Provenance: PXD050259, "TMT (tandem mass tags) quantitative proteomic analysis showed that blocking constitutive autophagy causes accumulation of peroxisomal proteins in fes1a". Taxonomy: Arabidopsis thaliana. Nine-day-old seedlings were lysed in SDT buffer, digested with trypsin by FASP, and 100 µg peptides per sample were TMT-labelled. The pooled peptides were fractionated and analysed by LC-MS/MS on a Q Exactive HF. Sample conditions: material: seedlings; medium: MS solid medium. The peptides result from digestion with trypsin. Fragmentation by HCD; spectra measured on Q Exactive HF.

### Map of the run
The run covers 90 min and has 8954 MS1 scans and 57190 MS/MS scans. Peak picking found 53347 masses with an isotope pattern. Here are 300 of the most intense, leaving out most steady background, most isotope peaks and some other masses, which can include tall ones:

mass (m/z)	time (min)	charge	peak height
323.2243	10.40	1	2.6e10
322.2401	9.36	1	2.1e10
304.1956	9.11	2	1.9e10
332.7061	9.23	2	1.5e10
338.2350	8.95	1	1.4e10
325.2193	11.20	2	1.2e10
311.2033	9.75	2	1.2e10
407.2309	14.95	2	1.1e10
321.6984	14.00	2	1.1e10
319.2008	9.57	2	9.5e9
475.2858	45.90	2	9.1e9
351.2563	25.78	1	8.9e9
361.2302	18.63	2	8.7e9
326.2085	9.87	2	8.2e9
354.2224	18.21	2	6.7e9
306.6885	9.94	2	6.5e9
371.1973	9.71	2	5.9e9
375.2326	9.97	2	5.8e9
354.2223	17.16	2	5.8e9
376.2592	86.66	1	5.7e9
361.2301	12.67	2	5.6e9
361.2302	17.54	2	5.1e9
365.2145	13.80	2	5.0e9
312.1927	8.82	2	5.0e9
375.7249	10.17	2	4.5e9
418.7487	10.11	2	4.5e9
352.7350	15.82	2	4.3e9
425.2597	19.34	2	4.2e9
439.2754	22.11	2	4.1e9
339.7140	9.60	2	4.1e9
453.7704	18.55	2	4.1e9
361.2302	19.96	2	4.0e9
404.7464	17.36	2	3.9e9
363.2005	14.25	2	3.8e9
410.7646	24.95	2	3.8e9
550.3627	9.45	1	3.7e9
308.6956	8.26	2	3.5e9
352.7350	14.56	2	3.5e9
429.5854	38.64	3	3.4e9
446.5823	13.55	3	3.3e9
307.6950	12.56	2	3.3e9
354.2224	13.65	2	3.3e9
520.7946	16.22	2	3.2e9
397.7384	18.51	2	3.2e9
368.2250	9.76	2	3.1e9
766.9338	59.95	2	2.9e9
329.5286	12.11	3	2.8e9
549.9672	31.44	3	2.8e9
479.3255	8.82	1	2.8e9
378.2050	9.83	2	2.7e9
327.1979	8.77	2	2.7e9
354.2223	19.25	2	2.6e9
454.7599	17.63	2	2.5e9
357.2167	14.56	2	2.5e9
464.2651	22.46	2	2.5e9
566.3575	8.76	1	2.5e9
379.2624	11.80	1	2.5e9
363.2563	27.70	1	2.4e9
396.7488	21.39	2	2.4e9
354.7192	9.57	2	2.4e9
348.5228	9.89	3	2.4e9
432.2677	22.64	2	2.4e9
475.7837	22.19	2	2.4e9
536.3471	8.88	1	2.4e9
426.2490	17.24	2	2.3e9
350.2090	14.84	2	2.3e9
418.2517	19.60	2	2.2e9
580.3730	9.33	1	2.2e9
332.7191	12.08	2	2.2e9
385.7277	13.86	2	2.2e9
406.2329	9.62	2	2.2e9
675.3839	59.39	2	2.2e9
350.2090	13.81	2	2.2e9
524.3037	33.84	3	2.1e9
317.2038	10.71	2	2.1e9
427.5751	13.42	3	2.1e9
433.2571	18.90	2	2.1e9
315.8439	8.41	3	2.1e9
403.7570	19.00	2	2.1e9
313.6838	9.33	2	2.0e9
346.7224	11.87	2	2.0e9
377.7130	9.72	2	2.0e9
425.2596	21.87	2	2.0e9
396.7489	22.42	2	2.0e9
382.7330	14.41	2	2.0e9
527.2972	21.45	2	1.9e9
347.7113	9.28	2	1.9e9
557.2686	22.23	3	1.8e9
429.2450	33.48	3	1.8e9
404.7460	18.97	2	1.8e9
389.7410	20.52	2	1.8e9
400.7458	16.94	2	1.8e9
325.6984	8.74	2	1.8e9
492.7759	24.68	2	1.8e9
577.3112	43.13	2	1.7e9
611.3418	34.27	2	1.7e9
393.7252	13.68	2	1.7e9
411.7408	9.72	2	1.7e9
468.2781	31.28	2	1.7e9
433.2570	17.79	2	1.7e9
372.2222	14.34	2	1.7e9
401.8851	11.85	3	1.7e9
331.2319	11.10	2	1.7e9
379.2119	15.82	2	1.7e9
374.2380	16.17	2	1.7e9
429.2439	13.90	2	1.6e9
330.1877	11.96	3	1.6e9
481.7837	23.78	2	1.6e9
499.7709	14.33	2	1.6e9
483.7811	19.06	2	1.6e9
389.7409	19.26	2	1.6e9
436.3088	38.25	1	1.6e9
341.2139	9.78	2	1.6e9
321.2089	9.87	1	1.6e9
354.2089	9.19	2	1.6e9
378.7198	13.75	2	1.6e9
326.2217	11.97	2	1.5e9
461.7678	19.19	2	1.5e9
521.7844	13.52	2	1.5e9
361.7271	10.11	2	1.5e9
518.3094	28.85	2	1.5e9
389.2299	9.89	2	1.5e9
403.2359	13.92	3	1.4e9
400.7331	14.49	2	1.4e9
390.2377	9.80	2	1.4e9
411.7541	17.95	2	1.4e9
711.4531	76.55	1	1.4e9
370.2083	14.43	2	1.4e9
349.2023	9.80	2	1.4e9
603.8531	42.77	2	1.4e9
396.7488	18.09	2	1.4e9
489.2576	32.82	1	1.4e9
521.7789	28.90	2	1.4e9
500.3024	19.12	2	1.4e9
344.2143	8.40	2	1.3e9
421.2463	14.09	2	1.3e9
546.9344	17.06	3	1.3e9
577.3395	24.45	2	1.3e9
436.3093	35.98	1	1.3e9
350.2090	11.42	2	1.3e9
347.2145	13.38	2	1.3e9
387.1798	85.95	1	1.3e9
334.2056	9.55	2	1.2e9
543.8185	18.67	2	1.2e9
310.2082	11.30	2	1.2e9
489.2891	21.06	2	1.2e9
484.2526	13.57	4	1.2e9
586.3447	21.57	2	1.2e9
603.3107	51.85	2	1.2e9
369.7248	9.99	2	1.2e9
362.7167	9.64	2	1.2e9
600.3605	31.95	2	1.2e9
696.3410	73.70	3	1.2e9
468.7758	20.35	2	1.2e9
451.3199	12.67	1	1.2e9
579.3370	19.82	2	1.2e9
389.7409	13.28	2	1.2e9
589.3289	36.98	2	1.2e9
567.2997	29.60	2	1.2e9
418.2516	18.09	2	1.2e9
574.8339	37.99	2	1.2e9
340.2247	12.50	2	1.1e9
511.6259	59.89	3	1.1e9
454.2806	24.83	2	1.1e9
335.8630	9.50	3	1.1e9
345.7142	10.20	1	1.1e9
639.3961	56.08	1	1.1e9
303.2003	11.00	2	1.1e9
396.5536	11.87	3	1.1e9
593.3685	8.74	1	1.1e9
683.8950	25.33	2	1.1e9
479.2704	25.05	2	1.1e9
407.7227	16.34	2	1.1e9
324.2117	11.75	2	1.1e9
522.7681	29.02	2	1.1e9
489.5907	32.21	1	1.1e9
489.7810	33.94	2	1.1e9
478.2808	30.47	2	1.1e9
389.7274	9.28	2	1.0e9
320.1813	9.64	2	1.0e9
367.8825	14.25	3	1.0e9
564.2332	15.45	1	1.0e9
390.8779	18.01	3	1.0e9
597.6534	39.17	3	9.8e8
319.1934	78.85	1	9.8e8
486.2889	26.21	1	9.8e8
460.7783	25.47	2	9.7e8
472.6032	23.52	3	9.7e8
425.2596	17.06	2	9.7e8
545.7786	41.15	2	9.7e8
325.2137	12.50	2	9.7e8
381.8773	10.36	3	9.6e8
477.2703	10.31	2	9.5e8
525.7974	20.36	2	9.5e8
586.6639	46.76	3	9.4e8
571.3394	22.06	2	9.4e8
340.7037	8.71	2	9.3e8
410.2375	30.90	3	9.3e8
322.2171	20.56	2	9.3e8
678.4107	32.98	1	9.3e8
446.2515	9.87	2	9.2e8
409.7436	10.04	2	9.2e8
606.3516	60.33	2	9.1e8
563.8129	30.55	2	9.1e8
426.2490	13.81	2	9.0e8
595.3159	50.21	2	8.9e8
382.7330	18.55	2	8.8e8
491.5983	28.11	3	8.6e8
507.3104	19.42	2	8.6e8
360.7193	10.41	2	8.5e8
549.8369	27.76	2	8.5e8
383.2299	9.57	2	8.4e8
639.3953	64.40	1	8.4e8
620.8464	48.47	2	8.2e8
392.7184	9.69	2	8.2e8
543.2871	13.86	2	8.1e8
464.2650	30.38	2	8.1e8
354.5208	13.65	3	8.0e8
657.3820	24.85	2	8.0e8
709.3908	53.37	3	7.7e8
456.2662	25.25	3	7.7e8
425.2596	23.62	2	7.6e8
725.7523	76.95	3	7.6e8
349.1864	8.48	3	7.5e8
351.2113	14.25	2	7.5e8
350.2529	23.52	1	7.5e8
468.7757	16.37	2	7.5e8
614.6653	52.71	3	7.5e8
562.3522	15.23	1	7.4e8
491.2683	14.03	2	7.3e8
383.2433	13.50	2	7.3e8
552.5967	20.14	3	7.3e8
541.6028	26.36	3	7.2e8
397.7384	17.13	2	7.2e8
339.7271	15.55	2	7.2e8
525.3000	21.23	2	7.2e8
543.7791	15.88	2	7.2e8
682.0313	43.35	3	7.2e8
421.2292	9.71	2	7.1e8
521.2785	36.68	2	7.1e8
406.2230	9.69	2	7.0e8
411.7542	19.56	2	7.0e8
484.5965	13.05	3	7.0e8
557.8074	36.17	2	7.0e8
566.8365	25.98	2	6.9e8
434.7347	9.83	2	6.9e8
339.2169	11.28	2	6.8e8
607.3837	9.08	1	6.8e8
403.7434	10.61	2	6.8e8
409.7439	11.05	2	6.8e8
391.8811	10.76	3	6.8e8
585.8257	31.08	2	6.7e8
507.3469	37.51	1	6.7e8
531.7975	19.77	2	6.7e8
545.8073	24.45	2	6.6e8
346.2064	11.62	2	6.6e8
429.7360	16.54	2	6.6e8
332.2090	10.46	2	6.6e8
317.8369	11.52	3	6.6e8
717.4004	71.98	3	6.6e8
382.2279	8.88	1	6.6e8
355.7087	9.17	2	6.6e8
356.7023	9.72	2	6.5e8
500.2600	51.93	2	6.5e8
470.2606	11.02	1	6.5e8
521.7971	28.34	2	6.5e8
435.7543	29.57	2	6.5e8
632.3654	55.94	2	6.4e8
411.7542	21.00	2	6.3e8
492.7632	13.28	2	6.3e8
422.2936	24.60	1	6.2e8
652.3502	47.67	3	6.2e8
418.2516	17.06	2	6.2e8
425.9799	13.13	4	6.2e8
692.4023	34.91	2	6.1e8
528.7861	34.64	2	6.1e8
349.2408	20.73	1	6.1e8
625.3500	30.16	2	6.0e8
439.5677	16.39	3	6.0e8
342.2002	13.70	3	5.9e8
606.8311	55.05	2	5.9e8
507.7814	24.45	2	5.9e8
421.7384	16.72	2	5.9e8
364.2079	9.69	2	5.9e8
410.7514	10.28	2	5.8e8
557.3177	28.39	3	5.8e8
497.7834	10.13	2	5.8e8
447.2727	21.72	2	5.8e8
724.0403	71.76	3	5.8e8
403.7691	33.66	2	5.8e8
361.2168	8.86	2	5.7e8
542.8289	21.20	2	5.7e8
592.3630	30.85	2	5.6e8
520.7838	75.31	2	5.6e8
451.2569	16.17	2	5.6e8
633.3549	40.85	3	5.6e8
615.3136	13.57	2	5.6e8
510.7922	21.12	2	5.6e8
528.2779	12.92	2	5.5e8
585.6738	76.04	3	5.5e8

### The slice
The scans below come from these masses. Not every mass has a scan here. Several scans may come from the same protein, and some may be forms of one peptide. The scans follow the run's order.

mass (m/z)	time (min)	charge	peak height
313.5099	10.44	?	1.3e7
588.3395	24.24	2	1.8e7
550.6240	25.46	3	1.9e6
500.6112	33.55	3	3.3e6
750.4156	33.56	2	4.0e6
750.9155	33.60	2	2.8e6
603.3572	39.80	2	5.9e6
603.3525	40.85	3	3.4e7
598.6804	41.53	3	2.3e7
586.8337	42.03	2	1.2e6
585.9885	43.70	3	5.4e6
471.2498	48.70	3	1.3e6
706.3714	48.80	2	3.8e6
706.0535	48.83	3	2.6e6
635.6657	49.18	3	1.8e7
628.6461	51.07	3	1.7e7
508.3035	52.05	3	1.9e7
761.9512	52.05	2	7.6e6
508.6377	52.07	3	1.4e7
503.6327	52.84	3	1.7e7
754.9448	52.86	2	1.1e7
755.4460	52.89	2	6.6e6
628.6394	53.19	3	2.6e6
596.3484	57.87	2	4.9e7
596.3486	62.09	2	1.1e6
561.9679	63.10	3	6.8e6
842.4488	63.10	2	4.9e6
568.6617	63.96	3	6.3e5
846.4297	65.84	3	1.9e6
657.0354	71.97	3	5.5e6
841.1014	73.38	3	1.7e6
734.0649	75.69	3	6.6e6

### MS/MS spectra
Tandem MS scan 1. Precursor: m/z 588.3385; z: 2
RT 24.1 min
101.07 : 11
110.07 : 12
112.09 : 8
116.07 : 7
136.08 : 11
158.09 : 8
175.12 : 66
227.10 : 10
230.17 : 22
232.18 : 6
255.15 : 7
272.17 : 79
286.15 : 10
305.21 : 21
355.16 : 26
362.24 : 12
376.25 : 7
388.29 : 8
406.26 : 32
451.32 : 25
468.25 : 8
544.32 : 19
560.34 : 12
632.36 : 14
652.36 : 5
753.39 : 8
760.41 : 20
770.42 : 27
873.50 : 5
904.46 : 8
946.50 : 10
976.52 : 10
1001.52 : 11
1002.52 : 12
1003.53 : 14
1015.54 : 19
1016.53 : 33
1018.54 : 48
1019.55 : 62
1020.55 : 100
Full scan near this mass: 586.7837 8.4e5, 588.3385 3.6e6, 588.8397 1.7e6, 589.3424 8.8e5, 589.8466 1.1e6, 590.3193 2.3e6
Proposed sequence: (tmtpro)-TPEQIQR (low) or (tmtpro)-TPEQLQR (low)
These differ only by I and L, which have the same mass.
Source protein: Methionine aminopeptidase 1A (MAP1A, Q9SLN5) (or a close relative)
Interpreted peaks, assuming the first:
175.12,y1
544.32,y4
770.42,y6
406.26,b1
632.36,b3
760.41,b4
873.50,b5
158.09,y1-NH3
286.15,y2-NH3
753.39,y6-NH3
355.16,int PEQ
468.25,int PEQI
101.07,Q immonium
112.09,R-NH3 immonium
305.21,intact tag

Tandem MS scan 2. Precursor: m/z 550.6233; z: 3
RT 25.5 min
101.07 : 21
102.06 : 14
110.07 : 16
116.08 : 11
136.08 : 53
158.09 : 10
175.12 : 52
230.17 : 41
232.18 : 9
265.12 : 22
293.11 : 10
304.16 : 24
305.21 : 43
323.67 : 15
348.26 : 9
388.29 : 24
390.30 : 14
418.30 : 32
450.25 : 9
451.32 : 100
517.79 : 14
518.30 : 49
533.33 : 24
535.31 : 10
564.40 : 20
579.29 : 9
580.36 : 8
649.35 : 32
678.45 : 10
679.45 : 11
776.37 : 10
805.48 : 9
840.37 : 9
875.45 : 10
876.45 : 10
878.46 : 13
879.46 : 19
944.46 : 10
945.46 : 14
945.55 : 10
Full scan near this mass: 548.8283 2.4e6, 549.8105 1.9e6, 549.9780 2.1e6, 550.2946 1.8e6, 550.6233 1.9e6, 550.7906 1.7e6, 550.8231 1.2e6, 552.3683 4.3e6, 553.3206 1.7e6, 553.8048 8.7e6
Proposed sequence: (tmtpro)-GM(ox)SEDVSGNK(tmtpro) selected as M+2 (very low)
Source protein: 110 kDa U5 small nuclear ribonucleoprotein component CLO (CLO, Q9LNC5) (or a close relative), if the peptide is right
Interpreted peaks:
451.32,y1
840.37,b5
776.37,b5-CH4SO
102.06,E immonium
305.21,intact tag

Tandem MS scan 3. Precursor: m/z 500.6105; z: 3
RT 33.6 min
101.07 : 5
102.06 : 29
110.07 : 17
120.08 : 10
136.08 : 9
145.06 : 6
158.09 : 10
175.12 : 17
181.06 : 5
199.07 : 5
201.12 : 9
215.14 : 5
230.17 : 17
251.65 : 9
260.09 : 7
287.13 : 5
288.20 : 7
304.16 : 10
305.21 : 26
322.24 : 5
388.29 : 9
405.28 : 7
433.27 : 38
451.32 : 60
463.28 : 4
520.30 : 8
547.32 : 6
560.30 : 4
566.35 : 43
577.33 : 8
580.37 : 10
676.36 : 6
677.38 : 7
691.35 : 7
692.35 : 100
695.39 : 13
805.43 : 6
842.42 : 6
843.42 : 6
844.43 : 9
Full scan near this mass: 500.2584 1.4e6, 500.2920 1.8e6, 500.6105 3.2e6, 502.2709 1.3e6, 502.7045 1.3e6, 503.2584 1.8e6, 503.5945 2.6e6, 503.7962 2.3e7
Proposed sequence: (tmtpro)-QSGDLEDK(tmtpro) (very high)
Source protein: Pentatricopeptide repeat-containing protein At1g02150 (At1g02150, Q8LPS6)
Interpreted peaks:
451.32,y1
566.35,y2
695.39,y3
433.27,b1
520.30,b2
577.33,b3
692.35,b4
805.43,b5
677.38,y3-H2O
560.30,b3-NH3
405.28,a1
145.06,int SG
260.09,int SGD
101.07,Q immonium
102.06,E immonium
305.21,intact tag

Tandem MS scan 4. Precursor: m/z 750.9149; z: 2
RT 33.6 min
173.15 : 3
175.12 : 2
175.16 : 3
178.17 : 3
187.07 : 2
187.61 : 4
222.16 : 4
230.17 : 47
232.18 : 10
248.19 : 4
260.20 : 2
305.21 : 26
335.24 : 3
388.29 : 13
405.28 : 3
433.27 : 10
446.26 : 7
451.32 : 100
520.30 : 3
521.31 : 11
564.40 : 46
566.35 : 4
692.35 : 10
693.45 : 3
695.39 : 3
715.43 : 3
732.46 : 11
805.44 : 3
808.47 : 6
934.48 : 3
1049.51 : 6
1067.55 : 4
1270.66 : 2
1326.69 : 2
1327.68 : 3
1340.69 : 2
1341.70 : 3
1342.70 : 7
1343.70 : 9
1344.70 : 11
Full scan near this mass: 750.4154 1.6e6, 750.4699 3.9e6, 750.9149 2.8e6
Proposed sequence: (tmtpro)-QSGDLEDK(tmtpro) selected as M+1 (very high)
Source protein: Pentatricopeptide repeat-containing protein At1g02150 (At1g02150, Q8LPS6)
Interpreted peaks:
451.32,y1
566.35,y2
695.39,y3
808.47,y4
1067.55,y7
433.27,b1
520.30,b2
692.35,b4
805.44,b5
934.48,b6
1049.51,b7
405.28,a1
305.21,intact tag
521.31,b2+i

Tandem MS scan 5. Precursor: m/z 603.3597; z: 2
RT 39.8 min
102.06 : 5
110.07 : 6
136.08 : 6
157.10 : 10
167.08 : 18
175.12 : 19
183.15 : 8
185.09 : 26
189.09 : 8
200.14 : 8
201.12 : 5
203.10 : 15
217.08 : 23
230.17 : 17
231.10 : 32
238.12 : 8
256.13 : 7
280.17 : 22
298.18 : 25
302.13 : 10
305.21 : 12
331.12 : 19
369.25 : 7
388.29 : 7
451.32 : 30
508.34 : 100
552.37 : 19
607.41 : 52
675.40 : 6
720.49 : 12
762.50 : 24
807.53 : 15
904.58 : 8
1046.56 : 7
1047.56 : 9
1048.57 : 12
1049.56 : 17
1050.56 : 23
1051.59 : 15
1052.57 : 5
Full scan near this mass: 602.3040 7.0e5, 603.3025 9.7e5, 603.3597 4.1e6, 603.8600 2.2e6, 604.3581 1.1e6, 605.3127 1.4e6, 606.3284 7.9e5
Proposed sequence: TEAPSLVGK(tmtpro) (very high)
Source protein: MLP-like protein 34 (MLP34, Q9SSK7)
Interpreted peaks:
451.32,y1
508.34,y2
607.41,y3
720.49,y4
807.53,y5
904.58,y6
231.10,b2
302.13,b3
203.10,a2
157.10,int VG
167.08,int PS-H2O
185.09,int PS
201.12,int SL
238.12,int APS-H2O
256.13,int APS
280.17,int PSL-H2O
298.18,int PSL
102.06,E immonium
305.21,intact tag

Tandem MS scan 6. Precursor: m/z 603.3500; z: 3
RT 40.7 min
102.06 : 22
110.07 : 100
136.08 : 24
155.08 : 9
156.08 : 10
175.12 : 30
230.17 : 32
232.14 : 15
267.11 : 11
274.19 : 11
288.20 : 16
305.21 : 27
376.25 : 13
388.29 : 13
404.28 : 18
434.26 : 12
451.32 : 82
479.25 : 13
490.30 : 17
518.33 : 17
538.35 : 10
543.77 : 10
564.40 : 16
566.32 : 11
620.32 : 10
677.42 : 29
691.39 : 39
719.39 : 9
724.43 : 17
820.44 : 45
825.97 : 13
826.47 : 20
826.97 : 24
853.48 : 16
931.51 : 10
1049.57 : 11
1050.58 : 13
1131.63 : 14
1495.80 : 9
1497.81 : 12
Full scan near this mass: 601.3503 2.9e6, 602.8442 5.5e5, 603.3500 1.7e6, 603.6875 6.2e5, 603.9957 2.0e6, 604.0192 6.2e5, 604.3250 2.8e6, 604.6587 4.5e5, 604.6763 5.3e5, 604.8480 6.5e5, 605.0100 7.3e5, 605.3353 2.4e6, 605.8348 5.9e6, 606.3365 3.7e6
Proposed sequence: (tmtpro)-ERIEAVEPEK(tmtpro) (high)
Source protein: MLP-like protein 34 (MLP34, Q9SSK7) (or a close relative)
Interpreted peaks:
451.32,y1
677.42,y3
434.26,b1
1131.63,b7
566.32,b7(2+)
102.06,E immonium
305.21,intact tag

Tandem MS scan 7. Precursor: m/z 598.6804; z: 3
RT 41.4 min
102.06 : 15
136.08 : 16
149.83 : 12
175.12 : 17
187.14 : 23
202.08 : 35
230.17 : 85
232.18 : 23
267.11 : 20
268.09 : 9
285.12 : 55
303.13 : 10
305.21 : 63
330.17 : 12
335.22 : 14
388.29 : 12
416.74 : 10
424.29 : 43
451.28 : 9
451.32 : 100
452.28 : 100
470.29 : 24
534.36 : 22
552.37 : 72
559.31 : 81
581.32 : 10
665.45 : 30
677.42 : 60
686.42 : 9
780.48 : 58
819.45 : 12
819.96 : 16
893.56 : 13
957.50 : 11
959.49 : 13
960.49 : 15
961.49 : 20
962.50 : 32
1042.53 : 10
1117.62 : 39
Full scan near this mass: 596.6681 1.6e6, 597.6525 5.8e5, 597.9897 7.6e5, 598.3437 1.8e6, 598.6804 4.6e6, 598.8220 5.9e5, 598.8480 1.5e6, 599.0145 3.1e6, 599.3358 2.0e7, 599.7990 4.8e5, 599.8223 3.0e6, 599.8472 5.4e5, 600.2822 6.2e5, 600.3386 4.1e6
Proposed sequence: (tmtpro)-ERIEAVDPEK(tmtpro) (high)
Source protein: MLP-like protein 34 (MLP34, Q9SSK7)
Interpreted peaks:
451.32,y1
677.42,y3
416.74,b4(2+)
1117.62,b7
559.31,b7(2+)
686.42,b3-NH3
102.06,E immonium
305.21,intact tag

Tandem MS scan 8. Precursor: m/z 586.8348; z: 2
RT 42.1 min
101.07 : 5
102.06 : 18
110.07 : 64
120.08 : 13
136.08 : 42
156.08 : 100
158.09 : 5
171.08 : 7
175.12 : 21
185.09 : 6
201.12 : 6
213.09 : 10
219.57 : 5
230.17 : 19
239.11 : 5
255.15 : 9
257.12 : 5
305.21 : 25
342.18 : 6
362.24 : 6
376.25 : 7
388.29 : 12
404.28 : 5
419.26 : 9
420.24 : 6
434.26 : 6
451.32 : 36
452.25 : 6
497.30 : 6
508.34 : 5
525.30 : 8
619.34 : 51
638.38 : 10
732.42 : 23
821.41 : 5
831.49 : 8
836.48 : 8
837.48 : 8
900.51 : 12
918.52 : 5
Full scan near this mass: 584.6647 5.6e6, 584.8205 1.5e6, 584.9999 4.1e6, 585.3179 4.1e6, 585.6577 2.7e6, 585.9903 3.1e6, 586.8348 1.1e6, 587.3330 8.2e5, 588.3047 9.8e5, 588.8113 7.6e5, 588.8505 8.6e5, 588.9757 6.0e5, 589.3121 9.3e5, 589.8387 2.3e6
Proposed sequence: (tmtpro)-AGADIVSVH (very high)
Source protein: Ribulose-5-phosphate-3-epimerase, chloroplastic (RPE, Q9SAU2)
Interpreted peaks:
156.08,y1
255.15,y2
342.18,y3
376.25,b1
619.34,b4
732.42,b5
831.49,b6
918.52,b7
900.51,b7-H2O
110.07,H immonium
305.21,intact tag

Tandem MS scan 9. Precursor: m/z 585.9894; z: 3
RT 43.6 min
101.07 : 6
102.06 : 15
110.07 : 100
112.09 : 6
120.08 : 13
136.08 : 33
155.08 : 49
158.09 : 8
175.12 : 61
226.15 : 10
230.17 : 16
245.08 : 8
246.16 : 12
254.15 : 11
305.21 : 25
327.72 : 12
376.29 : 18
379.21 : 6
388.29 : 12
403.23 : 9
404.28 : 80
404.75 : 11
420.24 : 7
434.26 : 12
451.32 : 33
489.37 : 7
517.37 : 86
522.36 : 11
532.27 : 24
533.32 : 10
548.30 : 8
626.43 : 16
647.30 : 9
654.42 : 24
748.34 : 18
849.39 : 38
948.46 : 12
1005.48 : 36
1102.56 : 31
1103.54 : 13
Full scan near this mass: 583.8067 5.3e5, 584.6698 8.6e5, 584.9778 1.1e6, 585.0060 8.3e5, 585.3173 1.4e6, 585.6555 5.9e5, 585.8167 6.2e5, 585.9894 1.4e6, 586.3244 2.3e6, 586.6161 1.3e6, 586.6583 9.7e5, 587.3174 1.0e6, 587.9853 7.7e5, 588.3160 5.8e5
Proposed sequence: (tmtpro)-VIHPGVTTDEIDR (very high)
Source protein: Methionine aminopeptidase 1A (MAP1A, Q9SLN5)
Interpreted peaks:
175.12,y1
403.23,y3
532.27,y4
647.30,y5
748.34,y6
849.39,y7
948.46,y8
1005.48,y9
404.28,b1
517.37,b2
654.42,b3
327.72,b3(2+)
404.75,b5(2+)
158.09,y1-NH3
376.29,a1
489.37,a2
626.43,a3
155.08,int PG
245.08,int DE
254.15,int PGV
102.06,E immonium
110.07,H immonium
112.09,R-NH3 immonium
305.21,intact tag

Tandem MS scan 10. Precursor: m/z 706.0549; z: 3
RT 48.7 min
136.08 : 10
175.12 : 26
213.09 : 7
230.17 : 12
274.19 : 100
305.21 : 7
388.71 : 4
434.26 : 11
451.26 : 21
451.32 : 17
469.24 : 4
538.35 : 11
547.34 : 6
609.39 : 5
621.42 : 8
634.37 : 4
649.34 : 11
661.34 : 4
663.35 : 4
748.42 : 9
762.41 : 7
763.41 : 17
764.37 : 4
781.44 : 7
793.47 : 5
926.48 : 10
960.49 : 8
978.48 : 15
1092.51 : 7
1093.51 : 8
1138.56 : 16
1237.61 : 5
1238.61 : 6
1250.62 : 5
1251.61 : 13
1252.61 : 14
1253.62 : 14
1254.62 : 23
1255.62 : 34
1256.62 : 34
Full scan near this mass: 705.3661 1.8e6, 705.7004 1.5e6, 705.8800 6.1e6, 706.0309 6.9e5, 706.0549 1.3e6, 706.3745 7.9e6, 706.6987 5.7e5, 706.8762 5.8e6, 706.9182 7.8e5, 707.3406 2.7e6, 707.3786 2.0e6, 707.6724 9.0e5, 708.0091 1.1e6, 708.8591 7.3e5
Proposed sequence: (tmtpro)-ELSEYPDVRLWFVR selected as M+3 (very high)
Source protein: Protein CHLORORESPIRATORY REDUCTION 6, chloroplastic (CRR6, O82258)
Interpreted peaks:
175.12,y1
274.19,y2
434.26,b1
547.34,b2
634.37,b3
763.41,b4
926.48,b5
1138.56,b7
136.08,Y immonium
305.21,intact tag

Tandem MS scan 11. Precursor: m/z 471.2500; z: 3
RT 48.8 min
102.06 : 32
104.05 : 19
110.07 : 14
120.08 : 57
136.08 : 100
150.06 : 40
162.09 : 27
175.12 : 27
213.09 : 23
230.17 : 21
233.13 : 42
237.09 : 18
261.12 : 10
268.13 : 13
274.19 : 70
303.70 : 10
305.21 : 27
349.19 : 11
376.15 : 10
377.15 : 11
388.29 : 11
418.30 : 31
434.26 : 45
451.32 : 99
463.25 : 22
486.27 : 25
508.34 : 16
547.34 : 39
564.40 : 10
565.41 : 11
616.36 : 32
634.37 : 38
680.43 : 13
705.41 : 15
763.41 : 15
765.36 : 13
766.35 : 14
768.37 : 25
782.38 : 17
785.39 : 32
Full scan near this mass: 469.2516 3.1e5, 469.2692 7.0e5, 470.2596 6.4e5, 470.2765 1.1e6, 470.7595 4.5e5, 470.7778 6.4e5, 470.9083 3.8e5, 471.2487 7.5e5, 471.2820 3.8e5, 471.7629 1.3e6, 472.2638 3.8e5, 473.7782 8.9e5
Proposed sequence: (tmtpro)-ELSEYPDVR (very high)
Source protein: Protein CHLORORESPIRATORY REDUCTION 6, chloroplastic (CRR6, O82258)
Interpreted peaks:
175.12,y1
274.19,y2
486.27,y4
434.26,b1
547.34,b2
634.37,b3
763.41,b4
616.36,b3-H2O
376.15,int YPD
102.06,E immonium
136.08,Y immonium
305.21,intact tag

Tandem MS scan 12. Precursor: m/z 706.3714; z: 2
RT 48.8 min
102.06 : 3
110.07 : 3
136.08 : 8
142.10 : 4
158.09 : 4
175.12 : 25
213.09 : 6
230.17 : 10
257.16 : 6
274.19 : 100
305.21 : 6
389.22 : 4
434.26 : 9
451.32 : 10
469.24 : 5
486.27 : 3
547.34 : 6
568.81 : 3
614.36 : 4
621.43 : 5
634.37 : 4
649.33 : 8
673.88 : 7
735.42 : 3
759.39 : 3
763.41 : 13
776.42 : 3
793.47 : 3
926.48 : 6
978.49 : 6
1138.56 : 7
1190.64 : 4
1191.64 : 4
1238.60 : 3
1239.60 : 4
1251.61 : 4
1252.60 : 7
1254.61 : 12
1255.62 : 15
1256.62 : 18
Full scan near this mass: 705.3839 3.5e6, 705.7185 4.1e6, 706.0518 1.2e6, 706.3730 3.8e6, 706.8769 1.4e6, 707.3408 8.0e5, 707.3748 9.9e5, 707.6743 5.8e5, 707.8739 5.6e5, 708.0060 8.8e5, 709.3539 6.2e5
The same neutral mass as scan 11, at another charge and at about the same time. Shared peaks include that scan's b1, b2, b3, b4, y1, y2 and y4.
Proposed sequence: (tmtpro)-ELSEYPDVR (very high)
Source protein: Protein CHLORORESPIRATORY REDUCTION 6, chloroplastic (CRR6, O82258)
Interpreted peaks:
175.12,y1
274.19,y2
389.22,y3
486.27,y4
649.33,y5
978.49,y8
434.26,b1
547.34,b2
634.37,b3
763.41,b4
926.48,b5
1138.56,b7
158.09,y1-NH3
257.16,y2-NH3
469.24,y4-NH3
735.42,a4
213.09,int PD
102.06,E immonium
136.08,Y immonium
305.21,intact tag

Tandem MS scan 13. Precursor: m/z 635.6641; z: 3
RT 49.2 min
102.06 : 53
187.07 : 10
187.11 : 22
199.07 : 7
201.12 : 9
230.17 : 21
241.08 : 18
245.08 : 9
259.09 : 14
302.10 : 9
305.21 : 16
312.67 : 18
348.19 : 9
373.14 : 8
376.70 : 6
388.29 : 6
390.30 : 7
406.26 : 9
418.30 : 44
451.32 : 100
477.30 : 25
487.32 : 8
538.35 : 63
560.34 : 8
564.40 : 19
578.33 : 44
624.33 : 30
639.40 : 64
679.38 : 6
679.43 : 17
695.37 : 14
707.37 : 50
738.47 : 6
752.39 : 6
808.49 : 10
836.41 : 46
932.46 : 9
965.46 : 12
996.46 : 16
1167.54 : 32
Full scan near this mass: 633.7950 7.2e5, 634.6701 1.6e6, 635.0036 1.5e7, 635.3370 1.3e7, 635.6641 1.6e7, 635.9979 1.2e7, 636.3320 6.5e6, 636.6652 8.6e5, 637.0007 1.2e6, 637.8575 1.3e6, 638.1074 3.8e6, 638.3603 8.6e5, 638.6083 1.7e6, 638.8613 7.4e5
Proposed sequence: (tmtpro)-LC(cam)EEESDVTSK(tmtpro) (very high)
Source protein: Pentatricopeptide repeat-containing protein At1g02150 (At1g02150, Q8LPS6)
Interpreted peaks:
451.32,y1
538.35,y2
639.40,y3
738.47,y4
418.30,b1
578.33,b2
707.37,b3
836.41,b4
965.46,b5
390.30,a1
679.38,a3
201.12,int VT
241.08,int EE-H2O
259.09,int EE
102.06,E immonium
305.21,intact tag
Likely co-fragmented peptide: (tmtpro)-TAM(ox)AGEDVEDIK(tmtpro)/3 at m/z 635.00, with b2 477.30, y2 564.40, b3 624.33, y3 679.43, b4 695.37, b5 752.39, b7 996.46

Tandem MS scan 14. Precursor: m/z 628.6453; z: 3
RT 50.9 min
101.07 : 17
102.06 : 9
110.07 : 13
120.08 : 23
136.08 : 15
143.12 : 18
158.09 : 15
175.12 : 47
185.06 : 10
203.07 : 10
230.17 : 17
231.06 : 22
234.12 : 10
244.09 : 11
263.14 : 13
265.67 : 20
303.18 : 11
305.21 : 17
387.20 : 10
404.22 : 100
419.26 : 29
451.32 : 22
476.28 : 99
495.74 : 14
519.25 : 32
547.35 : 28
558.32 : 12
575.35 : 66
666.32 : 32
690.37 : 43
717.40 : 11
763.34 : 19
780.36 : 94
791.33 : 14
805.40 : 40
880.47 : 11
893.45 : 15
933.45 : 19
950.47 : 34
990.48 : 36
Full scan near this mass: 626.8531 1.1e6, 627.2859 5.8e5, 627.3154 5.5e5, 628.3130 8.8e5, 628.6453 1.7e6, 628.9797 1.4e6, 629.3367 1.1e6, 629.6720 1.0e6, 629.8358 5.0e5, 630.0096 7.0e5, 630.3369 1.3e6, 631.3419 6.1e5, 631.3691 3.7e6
Proposed sequence: (tmtpro)-NGVDDQGINFDTGAR selected as M+1 (very high)
Source protein: Probable fructokinase-1 (At2g31390, Q9SID0)
Interpreted peaks:
175.12,y1
303.18,y3
404.22,y4
519.25,y5
666.32,y6
780.36,y7
893.45,y8
950.47,y9
419.26,b1
476.28,b2
575.35,b3
690.37,b4
805.40,b5
933.45,b6
990.48,b7
158.09,y1-NH3
387.20,y4-NH3
763.34,y7-NH3
558.32,b3-NH3
547.35,a3
203.07,int DD-CO
231.06,int DD
244.09,int DQ
101.07,Q immonium
120.08,F immonium
305.21,intact tag

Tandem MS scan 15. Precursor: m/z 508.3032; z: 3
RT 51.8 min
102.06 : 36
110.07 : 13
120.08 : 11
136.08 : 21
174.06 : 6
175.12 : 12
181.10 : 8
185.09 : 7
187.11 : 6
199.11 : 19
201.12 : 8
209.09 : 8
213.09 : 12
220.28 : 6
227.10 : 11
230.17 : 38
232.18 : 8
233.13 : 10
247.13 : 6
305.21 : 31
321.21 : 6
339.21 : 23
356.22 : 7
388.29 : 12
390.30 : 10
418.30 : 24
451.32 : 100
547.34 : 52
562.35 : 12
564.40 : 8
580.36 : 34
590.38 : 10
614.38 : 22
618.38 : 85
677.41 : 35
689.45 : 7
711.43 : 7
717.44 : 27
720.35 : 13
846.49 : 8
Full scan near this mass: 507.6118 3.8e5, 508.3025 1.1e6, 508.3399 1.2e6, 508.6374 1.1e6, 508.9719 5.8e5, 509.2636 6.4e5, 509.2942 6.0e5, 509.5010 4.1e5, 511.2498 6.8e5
Relative to scan 6, the neutral mass is about 285.14 Da lighter. Recurring here: scan 6's y1 and y3. Shifted by that mass: scan 6's b7 to 846.49 (b5 here).
Proposed sequence: (tmtpro)-IEAVEPEK(tmtpro) (very high)
Source protein: MLP-like protein 34 (MLP34, Q9SSK7) (or a close relative)
Interpreted peaks:
451.32,y1
580.36,y2
677.41,y3
339.21,y3(2+)
418.30,b1
547.34,b2
618.38,b3
717.44,b4
846.49,b5
562.35,y2-H2O
390.30,a1
590.38,a3
689.45,a4
199.11,int EP-CO
209.09,int EP-H2O
227.10,int EP
102.06,E immonium
305.21,intact tag

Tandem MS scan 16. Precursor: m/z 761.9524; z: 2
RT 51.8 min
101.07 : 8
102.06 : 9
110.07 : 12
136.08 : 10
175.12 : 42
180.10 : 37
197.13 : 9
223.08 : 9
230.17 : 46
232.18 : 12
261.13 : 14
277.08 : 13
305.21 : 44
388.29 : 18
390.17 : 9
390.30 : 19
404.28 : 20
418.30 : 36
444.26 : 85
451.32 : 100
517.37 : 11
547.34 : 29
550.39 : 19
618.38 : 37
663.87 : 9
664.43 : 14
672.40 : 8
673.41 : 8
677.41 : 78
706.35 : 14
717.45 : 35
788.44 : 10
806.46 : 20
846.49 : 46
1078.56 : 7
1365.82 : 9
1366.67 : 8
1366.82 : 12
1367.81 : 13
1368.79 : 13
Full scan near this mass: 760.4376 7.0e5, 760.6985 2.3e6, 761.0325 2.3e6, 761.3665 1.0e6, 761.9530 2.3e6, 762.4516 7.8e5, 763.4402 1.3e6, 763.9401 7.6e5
The same neutral mass as scan 15, in a different charge state and at about the same time. The peaks in common include scan 15's b1, b2, b3, b4, b5, y1 and y3.
Proposed sequence: (tmtpro)-IEAVEPEK(tmtpro) (very high)
Source protein: MLP-like protein 34 (MLP34, Q9SSK7) (or a close relative)
Interpreted peaks:
451.32,y1
677.41,y3
806.46,y4
418.30,b1
547.34,b2
618.38,b3
717.45,b4
846.49,b5
788.44,y4-H2O
390.30,a1
102.06,E immonium
305.21,intact tag

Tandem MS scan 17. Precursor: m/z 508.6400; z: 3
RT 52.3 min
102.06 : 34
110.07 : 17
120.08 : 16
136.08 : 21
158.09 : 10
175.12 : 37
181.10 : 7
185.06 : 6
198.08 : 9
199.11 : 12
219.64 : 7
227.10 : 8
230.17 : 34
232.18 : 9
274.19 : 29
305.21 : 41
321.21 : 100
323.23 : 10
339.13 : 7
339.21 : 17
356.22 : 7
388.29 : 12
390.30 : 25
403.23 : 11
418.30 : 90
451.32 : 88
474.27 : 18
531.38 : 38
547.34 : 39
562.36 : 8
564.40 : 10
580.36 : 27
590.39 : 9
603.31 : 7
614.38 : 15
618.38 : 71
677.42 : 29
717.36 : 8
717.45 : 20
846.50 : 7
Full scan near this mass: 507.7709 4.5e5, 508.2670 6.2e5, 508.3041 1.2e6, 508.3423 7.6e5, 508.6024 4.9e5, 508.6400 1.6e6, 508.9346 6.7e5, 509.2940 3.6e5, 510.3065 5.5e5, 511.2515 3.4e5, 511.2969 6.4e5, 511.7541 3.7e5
Proposed sequence: (tmtpro)-IEAVEPEK(tmtpro) selected as M+1 (very high)
Source protein: MLP-like protein 34 (MLP34, Q9SSK7) (or a close relative)
Interpreted peaks:
451.32,y1
580.36,y2
677.42,y3
339.21,y3(2+)
418.30,b1
547.34,b2
618.38,b3
717.45,b4
562.36,y2-H2O
390.30,a1
590.39,a3
199.11,int EP-CO
227.10,int EP
102.06,E immonium
305.21,intact tag

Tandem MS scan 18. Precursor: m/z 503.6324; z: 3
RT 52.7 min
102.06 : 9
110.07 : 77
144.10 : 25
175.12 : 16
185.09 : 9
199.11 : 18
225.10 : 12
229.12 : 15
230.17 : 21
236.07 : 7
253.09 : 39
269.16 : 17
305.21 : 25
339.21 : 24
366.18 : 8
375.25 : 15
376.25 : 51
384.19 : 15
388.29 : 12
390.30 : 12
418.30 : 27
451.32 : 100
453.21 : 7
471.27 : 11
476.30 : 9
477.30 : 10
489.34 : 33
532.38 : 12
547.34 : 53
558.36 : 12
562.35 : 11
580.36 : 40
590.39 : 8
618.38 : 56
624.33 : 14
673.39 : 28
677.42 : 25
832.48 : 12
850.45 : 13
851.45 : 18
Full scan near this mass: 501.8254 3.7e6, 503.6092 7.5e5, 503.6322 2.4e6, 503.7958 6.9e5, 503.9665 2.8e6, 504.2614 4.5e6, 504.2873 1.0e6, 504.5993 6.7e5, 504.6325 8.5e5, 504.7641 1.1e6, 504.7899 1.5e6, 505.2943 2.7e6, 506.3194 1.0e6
Compared with scan 7, the neutral mass is about 285.14 Da lighter. The peaks in common include that scan's y1 and y3. Shifted by that mass: scan 7's b7 to 832.48 (b5 here).
Proposed sequence: (tmtpro)-IEAVDPEK(tmtpro) (very high)
Source protein: MLP-like protein 34 (MLP34, Q9SSK7) (or a close relative)
Interpreted peaks:
451.32,y1
580.36,y2
677.42,y3
339.21,y3(2+)
418.30,b1
547.34,b2
618.38,b3
832.48,b5
562.35,y2-H2O
390.30,a1
590.39,a3
102.06,E immonium
305.21,intact tag

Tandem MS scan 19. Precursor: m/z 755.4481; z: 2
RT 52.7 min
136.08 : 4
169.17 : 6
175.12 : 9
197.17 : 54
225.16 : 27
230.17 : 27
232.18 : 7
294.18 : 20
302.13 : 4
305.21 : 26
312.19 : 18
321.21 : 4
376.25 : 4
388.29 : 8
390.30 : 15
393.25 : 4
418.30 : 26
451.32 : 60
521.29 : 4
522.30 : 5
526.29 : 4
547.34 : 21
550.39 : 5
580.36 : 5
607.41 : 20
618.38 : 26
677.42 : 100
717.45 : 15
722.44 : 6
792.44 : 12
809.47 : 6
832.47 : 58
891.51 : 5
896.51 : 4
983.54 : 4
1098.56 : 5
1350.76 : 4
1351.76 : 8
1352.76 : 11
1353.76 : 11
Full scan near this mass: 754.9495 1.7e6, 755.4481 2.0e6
Proposed sequence: (tmtpro)-IEAVDPEK(tmtpro) selected as M+1 (very high)
Source protein: MLP-like protein 34 (MLP34, Q9SSK7) (or a close relative)
Interpreted peaks:
451.32,y1
580.36,y2
677.42,y3
792.44,y4
891.51,y5
418.30,b1
547.34,b2
618.38,b3
717.45,b4
832.47,b5
390.30,a1
305.21,intact tag

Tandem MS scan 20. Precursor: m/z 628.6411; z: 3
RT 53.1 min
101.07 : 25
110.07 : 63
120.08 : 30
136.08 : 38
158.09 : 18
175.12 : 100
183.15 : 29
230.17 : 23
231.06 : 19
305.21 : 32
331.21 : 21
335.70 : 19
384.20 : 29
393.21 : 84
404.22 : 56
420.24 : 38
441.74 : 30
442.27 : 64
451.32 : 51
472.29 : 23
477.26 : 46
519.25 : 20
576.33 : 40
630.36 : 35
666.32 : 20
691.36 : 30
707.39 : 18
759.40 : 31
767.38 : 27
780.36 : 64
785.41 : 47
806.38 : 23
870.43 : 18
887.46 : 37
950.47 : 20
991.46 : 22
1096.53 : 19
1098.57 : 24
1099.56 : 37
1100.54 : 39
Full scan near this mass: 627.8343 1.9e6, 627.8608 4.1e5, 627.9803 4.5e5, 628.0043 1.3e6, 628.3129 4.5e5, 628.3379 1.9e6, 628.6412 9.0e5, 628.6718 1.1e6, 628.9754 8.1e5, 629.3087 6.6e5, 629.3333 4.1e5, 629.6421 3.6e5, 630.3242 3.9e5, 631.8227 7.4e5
Proposed sequence: (tmtpro)-N(deam)GVDDQGINFDTGAR (very high)
Source protein: Probable fructokinase-1 (At2g31390, Q9SID0)
Interpreted peaks:
175.12,y1
404.22,y4
519.25,y5
666.32,y6
780.36,y7
950.47,y9
420.24,b1
477.26,b2
576.33,b3
691.36,b4
806.38,b5
991.46,b7
158.09,y1-NH3
101.07,Q immonium
120.08,F immonium
305.21,intact tag

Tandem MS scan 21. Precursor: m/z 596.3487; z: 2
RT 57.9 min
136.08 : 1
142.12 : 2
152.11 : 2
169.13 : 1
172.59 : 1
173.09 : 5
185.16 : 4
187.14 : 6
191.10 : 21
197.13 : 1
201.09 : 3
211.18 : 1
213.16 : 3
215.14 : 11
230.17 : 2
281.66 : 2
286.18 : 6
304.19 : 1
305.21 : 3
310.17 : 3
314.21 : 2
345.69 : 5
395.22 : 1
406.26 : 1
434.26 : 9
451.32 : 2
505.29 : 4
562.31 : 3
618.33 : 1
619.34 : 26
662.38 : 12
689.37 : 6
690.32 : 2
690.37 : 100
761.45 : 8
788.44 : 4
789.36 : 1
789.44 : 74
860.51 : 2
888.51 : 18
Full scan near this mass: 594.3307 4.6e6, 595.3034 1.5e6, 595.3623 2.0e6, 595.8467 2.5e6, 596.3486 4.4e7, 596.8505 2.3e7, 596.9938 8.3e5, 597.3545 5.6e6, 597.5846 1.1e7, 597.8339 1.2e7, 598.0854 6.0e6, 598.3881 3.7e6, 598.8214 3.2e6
Proposed sequence: (tmtpro)-EAGGAVVLTA (very high)
Source protein: Large ribosomal subunit protein uL15y (RPL27AB, Q9LR33) (or a close relative)
Interpreted peaks:
191.10,y2
304.19,y3
434.26,b1
505.29,b2
562.31,b3
619.34,b4
690.37,b5
789.44,b6
888.51,b7
173.09,y2-H2O
286.18,y3-H2O
406.26,a1
662.38,a5
761.45,a6
860.51,a7
185.16,int VL-CO
187.14,int LT-CO
197.13,int LT-H2O
213.16,int VL
215.14,int LT
314.21,int VLT
305.21,intact tag

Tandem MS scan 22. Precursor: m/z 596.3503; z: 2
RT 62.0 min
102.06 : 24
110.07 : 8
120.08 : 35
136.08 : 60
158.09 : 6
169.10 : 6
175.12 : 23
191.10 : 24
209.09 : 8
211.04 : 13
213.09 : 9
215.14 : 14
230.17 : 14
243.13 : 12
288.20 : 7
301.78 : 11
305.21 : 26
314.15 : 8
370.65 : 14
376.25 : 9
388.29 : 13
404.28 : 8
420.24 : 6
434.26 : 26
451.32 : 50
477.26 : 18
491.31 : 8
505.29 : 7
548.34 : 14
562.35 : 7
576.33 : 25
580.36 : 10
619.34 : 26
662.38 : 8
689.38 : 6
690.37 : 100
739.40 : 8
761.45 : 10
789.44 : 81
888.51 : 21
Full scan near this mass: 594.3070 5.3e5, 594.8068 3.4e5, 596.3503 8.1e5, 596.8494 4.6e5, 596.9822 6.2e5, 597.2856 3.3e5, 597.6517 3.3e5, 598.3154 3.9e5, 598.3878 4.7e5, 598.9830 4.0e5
The same precursor as scan 21, but 4 min later. Recurring here: that scan's b1, b2, b4, b5, b6, b7 and y2.
Proposed sequence: (tmtpro)-EAGGAVVLTA (very high)
Source protein: Large ribosomal subunit protein uL15y (RPL27AB, Q9LR33) (or a close relative)
Interpreted peaks:
191.10,y2
434.26,b1
505.29,b2
619.34,b4
690.37,b5
789.44,b6
888.51,b7
662.38,a5
761.45,a6
102.06,E immonium
305.21,intact tag

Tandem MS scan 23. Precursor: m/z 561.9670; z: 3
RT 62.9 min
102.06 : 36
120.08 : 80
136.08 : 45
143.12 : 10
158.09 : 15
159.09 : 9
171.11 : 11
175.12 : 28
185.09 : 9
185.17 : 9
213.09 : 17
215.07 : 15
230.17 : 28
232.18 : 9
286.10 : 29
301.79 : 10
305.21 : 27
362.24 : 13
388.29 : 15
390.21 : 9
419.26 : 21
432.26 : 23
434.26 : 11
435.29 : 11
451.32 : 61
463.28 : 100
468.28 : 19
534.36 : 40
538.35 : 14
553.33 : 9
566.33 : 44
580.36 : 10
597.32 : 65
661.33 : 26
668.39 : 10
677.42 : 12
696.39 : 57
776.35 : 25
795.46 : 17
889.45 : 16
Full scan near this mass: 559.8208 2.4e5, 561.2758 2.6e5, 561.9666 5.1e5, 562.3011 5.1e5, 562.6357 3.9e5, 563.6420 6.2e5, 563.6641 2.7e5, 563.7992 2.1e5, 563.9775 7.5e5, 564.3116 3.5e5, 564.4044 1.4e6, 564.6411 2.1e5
Proposed sequence: (tmtpro)-YEVVIDNDSIGR (very high)
Source protein: Protein CHLORORESPIRATORY REDUCTION 6, chloroplastic (CRR6, O82258)
Interpreted peaks:
175.12,y1
432.26,y4
661.33,y6
776.35,y7
468.28,b1
597.32,b2
696.39,b3
795.46,b4
158.09,y1-NH3
668.39,a3
102.06,E immonium
136.08,Y immonium
305.21,intact tag

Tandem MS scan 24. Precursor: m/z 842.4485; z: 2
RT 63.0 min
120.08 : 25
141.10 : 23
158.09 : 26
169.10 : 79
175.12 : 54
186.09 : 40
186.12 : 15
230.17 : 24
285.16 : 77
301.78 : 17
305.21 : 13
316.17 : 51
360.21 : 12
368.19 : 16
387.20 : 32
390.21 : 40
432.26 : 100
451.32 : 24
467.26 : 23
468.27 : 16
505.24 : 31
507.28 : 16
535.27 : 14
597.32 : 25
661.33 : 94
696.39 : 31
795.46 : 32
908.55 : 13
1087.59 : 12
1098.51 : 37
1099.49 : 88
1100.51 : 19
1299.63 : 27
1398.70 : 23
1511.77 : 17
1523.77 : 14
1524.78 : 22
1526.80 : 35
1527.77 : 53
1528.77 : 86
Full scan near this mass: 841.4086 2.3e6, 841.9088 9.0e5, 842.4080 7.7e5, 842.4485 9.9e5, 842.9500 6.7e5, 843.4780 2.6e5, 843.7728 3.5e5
The same neutral mass as scan 23, in a different charge state and at about the same time. Shared peaks include scan 23's b1, b2, b3, b4, y1, y4 and y6.
Proposed sequence: (tmtpro)-YEVVIDNDSIGR (very high)
Source protein: Protein CHLORORESPIRATORY REDUCTION 6, chloroplastic (CRR6, O82258)
Interpreted peaks:
175.12,y1
432.26,y4
661.33,y6
468.27,b1
597.32,b2
696.39,b3
795.46,b4
158.09,y1-NH3
305.21,intact tag

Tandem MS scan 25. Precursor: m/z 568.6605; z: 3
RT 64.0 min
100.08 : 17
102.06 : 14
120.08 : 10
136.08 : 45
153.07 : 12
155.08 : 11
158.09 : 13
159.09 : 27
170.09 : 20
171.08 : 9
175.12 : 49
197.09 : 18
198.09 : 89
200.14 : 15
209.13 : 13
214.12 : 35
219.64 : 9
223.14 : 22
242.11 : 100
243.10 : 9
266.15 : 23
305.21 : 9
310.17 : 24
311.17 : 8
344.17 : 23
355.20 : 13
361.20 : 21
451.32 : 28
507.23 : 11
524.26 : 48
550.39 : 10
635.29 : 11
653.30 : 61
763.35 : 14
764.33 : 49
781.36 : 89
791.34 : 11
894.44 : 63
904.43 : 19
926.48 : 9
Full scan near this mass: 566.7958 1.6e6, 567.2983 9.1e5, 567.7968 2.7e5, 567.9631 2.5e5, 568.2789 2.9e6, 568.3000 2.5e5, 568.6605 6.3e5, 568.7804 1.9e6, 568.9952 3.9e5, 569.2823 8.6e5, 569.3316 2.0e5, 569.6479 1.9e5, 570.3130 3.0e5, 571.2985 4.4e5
Proposed sequence: (tmtpro)-ELYSEVEVK(tmtpro) (high)
Source protein: 110 kDa U5 small nuclear ribonucleoprotein component CLO (CLO, Q9LNC5)
Interpreted peaks:
451.32,y1
550.39,y2
926.48,b5
102.06,E immonium
136.08,Y immonium
305.21,intact tag

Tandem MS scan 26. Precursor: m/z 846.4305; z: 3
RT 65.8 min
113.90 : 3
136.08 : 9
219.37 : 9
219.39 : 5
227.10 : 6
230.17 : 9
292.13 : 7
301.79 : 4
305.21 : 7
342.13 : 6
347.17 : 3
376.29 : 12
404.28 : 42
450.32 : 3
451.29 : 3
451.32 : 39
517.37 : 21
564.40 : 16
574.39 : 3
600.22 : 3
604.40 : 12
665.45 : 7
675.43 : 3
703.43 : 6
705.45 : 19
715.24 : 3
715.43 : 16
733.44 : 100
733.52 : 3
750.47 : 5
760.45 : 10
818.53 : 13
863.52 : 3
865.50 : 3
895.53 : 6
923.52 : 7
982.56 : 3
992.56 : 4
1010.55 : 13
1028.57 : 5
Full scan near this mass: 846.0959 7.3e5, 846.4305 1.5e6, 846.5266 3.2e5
Proposed sequence: (tmtpro)-VLGEGYSPEDEEDM(ox)TIK(tmtpro) selected as M+1 (very high)
Source protein: 110 kDa U5 small nuclear ribonucleoprotein component CLO (CLO, Q9LNC5) (or a close relative)
Interpreted peaks:
451.32,y1
564.40,y2
665.45,y3
404.28,b1
517.37,b2
574.39,b3
703.43,b4
760.45,b5
1010.55,b7
863.52,y5-CH4SO
992.56,y6-CH4SO
376.29,a1
675.43,a4
227.10,int PE
342.13,int PED
600.22,int PEDEE
715.24,int PEDEED
136.08,Y immonium
305.21,intact tag

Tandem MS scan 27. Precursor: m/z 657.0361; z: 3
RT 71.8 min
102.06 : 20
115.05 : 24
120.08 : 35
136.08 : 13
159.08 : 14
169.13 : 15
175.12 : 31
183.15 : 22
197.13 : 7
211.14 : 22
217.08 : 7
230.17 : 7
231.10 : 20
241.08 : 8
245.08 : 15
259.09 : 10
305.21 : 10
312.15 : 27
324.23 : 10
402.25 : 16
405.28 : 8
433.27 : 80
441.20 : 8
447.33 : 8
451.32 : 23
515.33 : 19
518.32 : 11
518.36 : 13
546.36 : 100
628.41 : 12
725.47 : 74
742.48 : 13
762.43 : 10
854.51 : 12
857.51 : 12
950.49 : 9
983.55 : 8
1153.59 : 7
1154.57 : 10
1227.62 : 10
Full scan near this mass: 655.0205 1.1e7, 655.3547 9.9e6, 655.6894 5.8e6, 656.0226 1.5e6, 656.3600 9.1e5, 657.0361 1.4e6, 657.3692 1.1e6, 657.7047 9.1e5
Proposed sequence: (tmtpro)-QIPVDEEEPLILNR (very high)
Source protein: Nicotinamidase 1 (NIC1, Q8S8F9)
Interpreted peaks:
175.12,y1
402.25,y3
515.33,y4
628.41,y5
725.47,y6
854.51,y7
983.55,y8
1227.62,y10
433.27,b1
546.36,b2
742.48,b4
857.51,b5
405.28,a1
518.36,a2
169.13,int PV-CO
183.15,int IP-CO
197.13,int PV
211.14,int IP
217.08,int DE-CO
231.10,int EE-CO
241.08,int EE-H2O
245.08,int DE
259.09,int EE
312.15,int PVD
324.23,int PLI
441.20,int PVDE
102.06,E immonium
305.21,intact tag

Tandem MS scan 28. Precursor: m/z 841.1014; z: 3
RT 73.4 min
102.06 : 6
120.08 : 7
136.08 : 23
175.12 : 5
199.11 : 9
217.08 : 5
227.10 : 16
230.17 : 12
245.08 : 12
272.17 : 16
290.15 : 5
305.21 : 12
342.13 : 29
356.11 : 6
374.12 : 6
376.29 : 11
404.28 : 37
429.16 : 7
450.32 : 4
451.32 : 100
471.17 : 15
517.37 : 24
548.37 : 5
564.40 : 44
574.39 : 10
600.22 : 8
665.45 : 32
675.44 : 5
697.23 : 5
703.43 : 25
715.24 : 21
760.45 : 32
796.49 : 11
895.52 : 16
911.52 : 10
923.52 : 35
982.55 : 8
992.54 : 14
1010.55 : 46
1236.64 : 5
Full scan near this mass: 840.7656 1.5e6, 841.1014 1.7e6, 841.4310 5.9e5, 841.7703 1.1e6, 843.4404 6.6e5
Proposed sequence: (tmtpro)-VLGEGYSPEDEEDMTIK(tmtpro) selected as M+1 (high)
Source protein: 110 kDa U5 small nuclear ribonucleoprotein component CLO (CLO, Q9LNC5) (or a close relative)
Interpreted peaks:
451.32,y1
564.40,y2
665.45,y3
796.49,y4
911.52,y5
404.28,b1
517.37,b2
574.39,b3
703.43,b4
760.45,b5
923.52,b6
1010.55,b7
1236.64,b9
992.54,b7-H2O
376.29,a1
675.44,a4
895.52,a6
982.55,a7
199.11,int PE-CO
217.08,int ED-CO
227.10,int PE
245.08,int ED
342.13,int PED
356.11,int EDE-H2O
374.12,int EDE
429.16,int SPED
471.17,int PEDE
600.22,int PEDEE
715.24,int PEDEED
102.06,E immonium
136.08,Y immonium
305.21,intact tag

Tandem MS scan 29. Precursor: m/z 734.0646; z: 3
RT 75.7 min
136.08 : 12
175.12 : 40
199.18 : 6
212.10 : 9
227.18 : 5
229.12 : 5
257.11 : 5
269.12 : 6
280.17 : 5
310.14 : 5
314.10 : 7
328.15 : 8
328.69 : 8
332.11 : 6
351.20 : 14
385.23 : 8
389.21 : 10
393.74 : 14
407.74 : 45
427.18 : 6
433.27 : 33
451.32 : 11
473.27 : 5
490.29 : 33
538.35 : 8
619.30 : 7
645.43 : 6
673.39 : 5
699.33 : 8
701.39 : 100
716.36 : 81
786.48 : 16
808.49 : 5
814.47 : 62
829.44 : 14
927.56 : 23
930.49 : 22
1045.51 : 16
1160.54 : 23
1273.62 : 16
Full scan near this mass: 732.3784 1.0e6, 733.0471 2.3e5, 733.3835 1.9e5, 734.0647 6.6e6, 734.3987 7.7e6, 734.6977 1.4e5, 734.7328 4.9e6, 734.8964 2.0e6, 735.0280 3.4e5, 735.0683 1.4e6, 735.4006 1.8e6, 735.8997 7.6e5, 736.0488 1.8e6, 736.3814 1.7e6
Proposed sequence: (tmtpro)-QGPNILLDDTLPTEVDR (very high)
Source protein: 110 kDa U5 small nuclear ribonucleoprotein component CLO (CLO, Q9LNC5)
Interpreted peaks:
175.12,y1
389.21,y3
619.30,y5
716.36,y6
829.44,y7
930.49,y8
1045.51,y9
1160.54,y10
1273.62,y11
433.27,b1
490.29,b2
701.39,b4
814.47,b5
927.56,b6
699.33,y6-NH3
473.27,b2-NH3
673.39,a4
786.48,a5
199.18,int IL-CO
212.10,int PN
227.18,int IL
229.12,int LD
269.12,int GPN
310.14,int PTE-H2O
314.10,int DDT-H2O
328.15,int PTE
332.11,int DDT

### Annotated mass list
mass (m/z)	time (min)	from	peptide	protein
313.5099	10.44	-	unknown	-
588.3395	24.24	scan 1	(tmtpro)-TPEQIQR (I or L uncertain)	MAP1A (or a close relative)
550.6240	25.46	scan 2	(tmtpro)-GM(ox)SEDVSGNK(tmtpro) selected as M+2 (only a guess)	CLO (or a close relative), if the peptide is right
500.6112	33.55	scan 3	(tmtpro)-QSGDLEDK(tmtpro)	At1g02150
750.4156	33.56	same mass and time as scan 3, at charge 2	(tmtpro)-QSGDLEDK(tmtpro)	At1g02150
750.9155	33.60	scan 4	(tmtpro)-QSGDLEDK(tmtpro) selected as M+1	At1g02150
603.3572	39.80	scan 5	TEAPSLVGK(tmtpro)	MLP34
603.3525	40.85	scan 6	(tmtpro)-ERIEAVEPEK(tmtpro)	MLP34 (or a close relative)
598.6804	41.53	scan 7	(tmtpro)-ERIEAVDPEK(tmtpro)	MLP34
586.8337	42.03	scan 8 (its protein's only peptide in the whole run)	(tmtpro)-AGADIVSVH	RPE (rests on one peptide)
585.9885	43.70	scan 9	(tmtpro)-VIHPGVTTDEIDR	MAP1A
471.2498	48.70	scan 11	(tmtpro)-ELSEYPDVR	CRR6
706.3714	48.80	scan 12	(tmtpro)-ELSEYPDVR	CRR6
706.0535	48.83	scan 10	(tmtpro)-ELSEYPDVRLWFVR selected as M+3	CRR6
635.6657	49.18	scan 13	(tmtpro)-LC(cam)EEESDVTSK(tmtpro)	At1g02150
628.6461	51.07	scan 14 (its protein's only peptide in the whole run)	(tmtpro)-NGVDDQGINFDTGAR selected as M+1	At2g31390 (rests on one peptide)
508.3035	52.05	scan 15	(tmtpro)-IEAVEPEK(tmtpro)	MLP34 (or a close relative)
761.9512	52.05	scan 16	(tmtpro)-IEAVEPEK(tmtpro)	MLP34 (or a close relative)
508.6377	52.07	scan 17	(tmtpro)-IEAVEPEK(tmtpro) selected as M+1	MLP34 (or a close relative)
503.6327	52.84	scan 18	(tmtpro)-IEAVDPEK(tmtpro)	MLP34 (or a close relative)
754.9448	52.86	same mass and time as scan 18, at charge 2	(tmtpro)-IEAVDPEK(tmtpro)	MLP34 (or a close relative)
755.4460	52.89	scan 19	(tmtpro)-IEAVDPEK(tmtpro) selected as M+1	MLP34 (or a close relative)
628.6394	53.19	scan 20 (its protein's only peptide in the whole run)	(tmtpro)-N(deam)GVDDQGINFDTGAR	At2g31390 (rests on one peptide)
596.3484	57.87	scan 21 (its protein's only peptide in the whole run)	(tmtpro)-EAGGAVVLTA	RPL27AB (or a close relative) (rests on one peptide)
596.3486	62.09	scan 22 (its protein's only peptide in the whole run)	(tmtpro)-EAGGAVVLTA	RPL27AB (or a close relative) (rests on one peptide)
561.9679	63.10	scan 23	(tmtpro)-YEVVIDNDSIGR	CRR6
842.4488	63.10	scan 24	(tmtpro)-YEVVIDNDSIGR	CRR6
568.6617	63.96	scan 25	(tmtpro)-ELYSEVEVK(tmtpro)	CLO
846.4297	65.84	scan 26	(tmtpro)-VLGEGYSPEDEEDM(ox)TIK(tmtpro) selected as M+1	CLO (or a close relative)
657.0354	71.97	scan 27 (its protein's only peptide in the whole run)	(tmtpro)-QIPVDEEEPLILNR	NIC1 (rests on one peptide)
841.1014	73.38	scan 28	(tmtpro)-VLGEGYSPEDEEDMTIK(tmtpro) selected as M+1	CLO (or a close relative)
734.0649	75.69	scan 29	(tmtpro)-QGPNILLDDTLPTEVDR	CLO

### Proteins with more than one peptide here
- Scans 1 and 9: 2 peptides of Methionine aminopeptidase 1A (MAP1A, Q9SLN5). These scans cover residues 143-149 and 167-179 of its 398 residues. 1 of the peptides could also come from a close relative.
- Scans 3, 4 and 13: 2 peptides of Pentatricopeptide repeat-containing protein At1g02150 (At1g02150, Q8LPS6). These scans cover residues 463-473 and 482-489 of its 524 residues.
- Scans 5, 6, 7, 15, 16, 17, 18 and 19: 5 peptides of MLP-like protein 34 (MLP34, Q9SSK7). These scans cover residues 4-12, 77-86 and 233-242 of its 316 residues. 3 of the peptides could also come from a close relative.
- Scans 10, 11, 12, 23 and 24: 3 peptides of Protein CHLORORESPIRATORY REDUCTION 6, chloroplastic (CRR6, O82258). These scans cover residues 81-92 and 139-152 of its 246 residues.
- Scans 25, 26, 28 and 29: 3 peptides of 110 kDa U5 small nuclear ribonucleoprotein component CLO (CLO, Q9LNC5). These scans cover residues 523-539, 660-668 and 754-770 of its 987 residues. 1 of the peptides could also come from a close relative. Scan 2 may belong here too.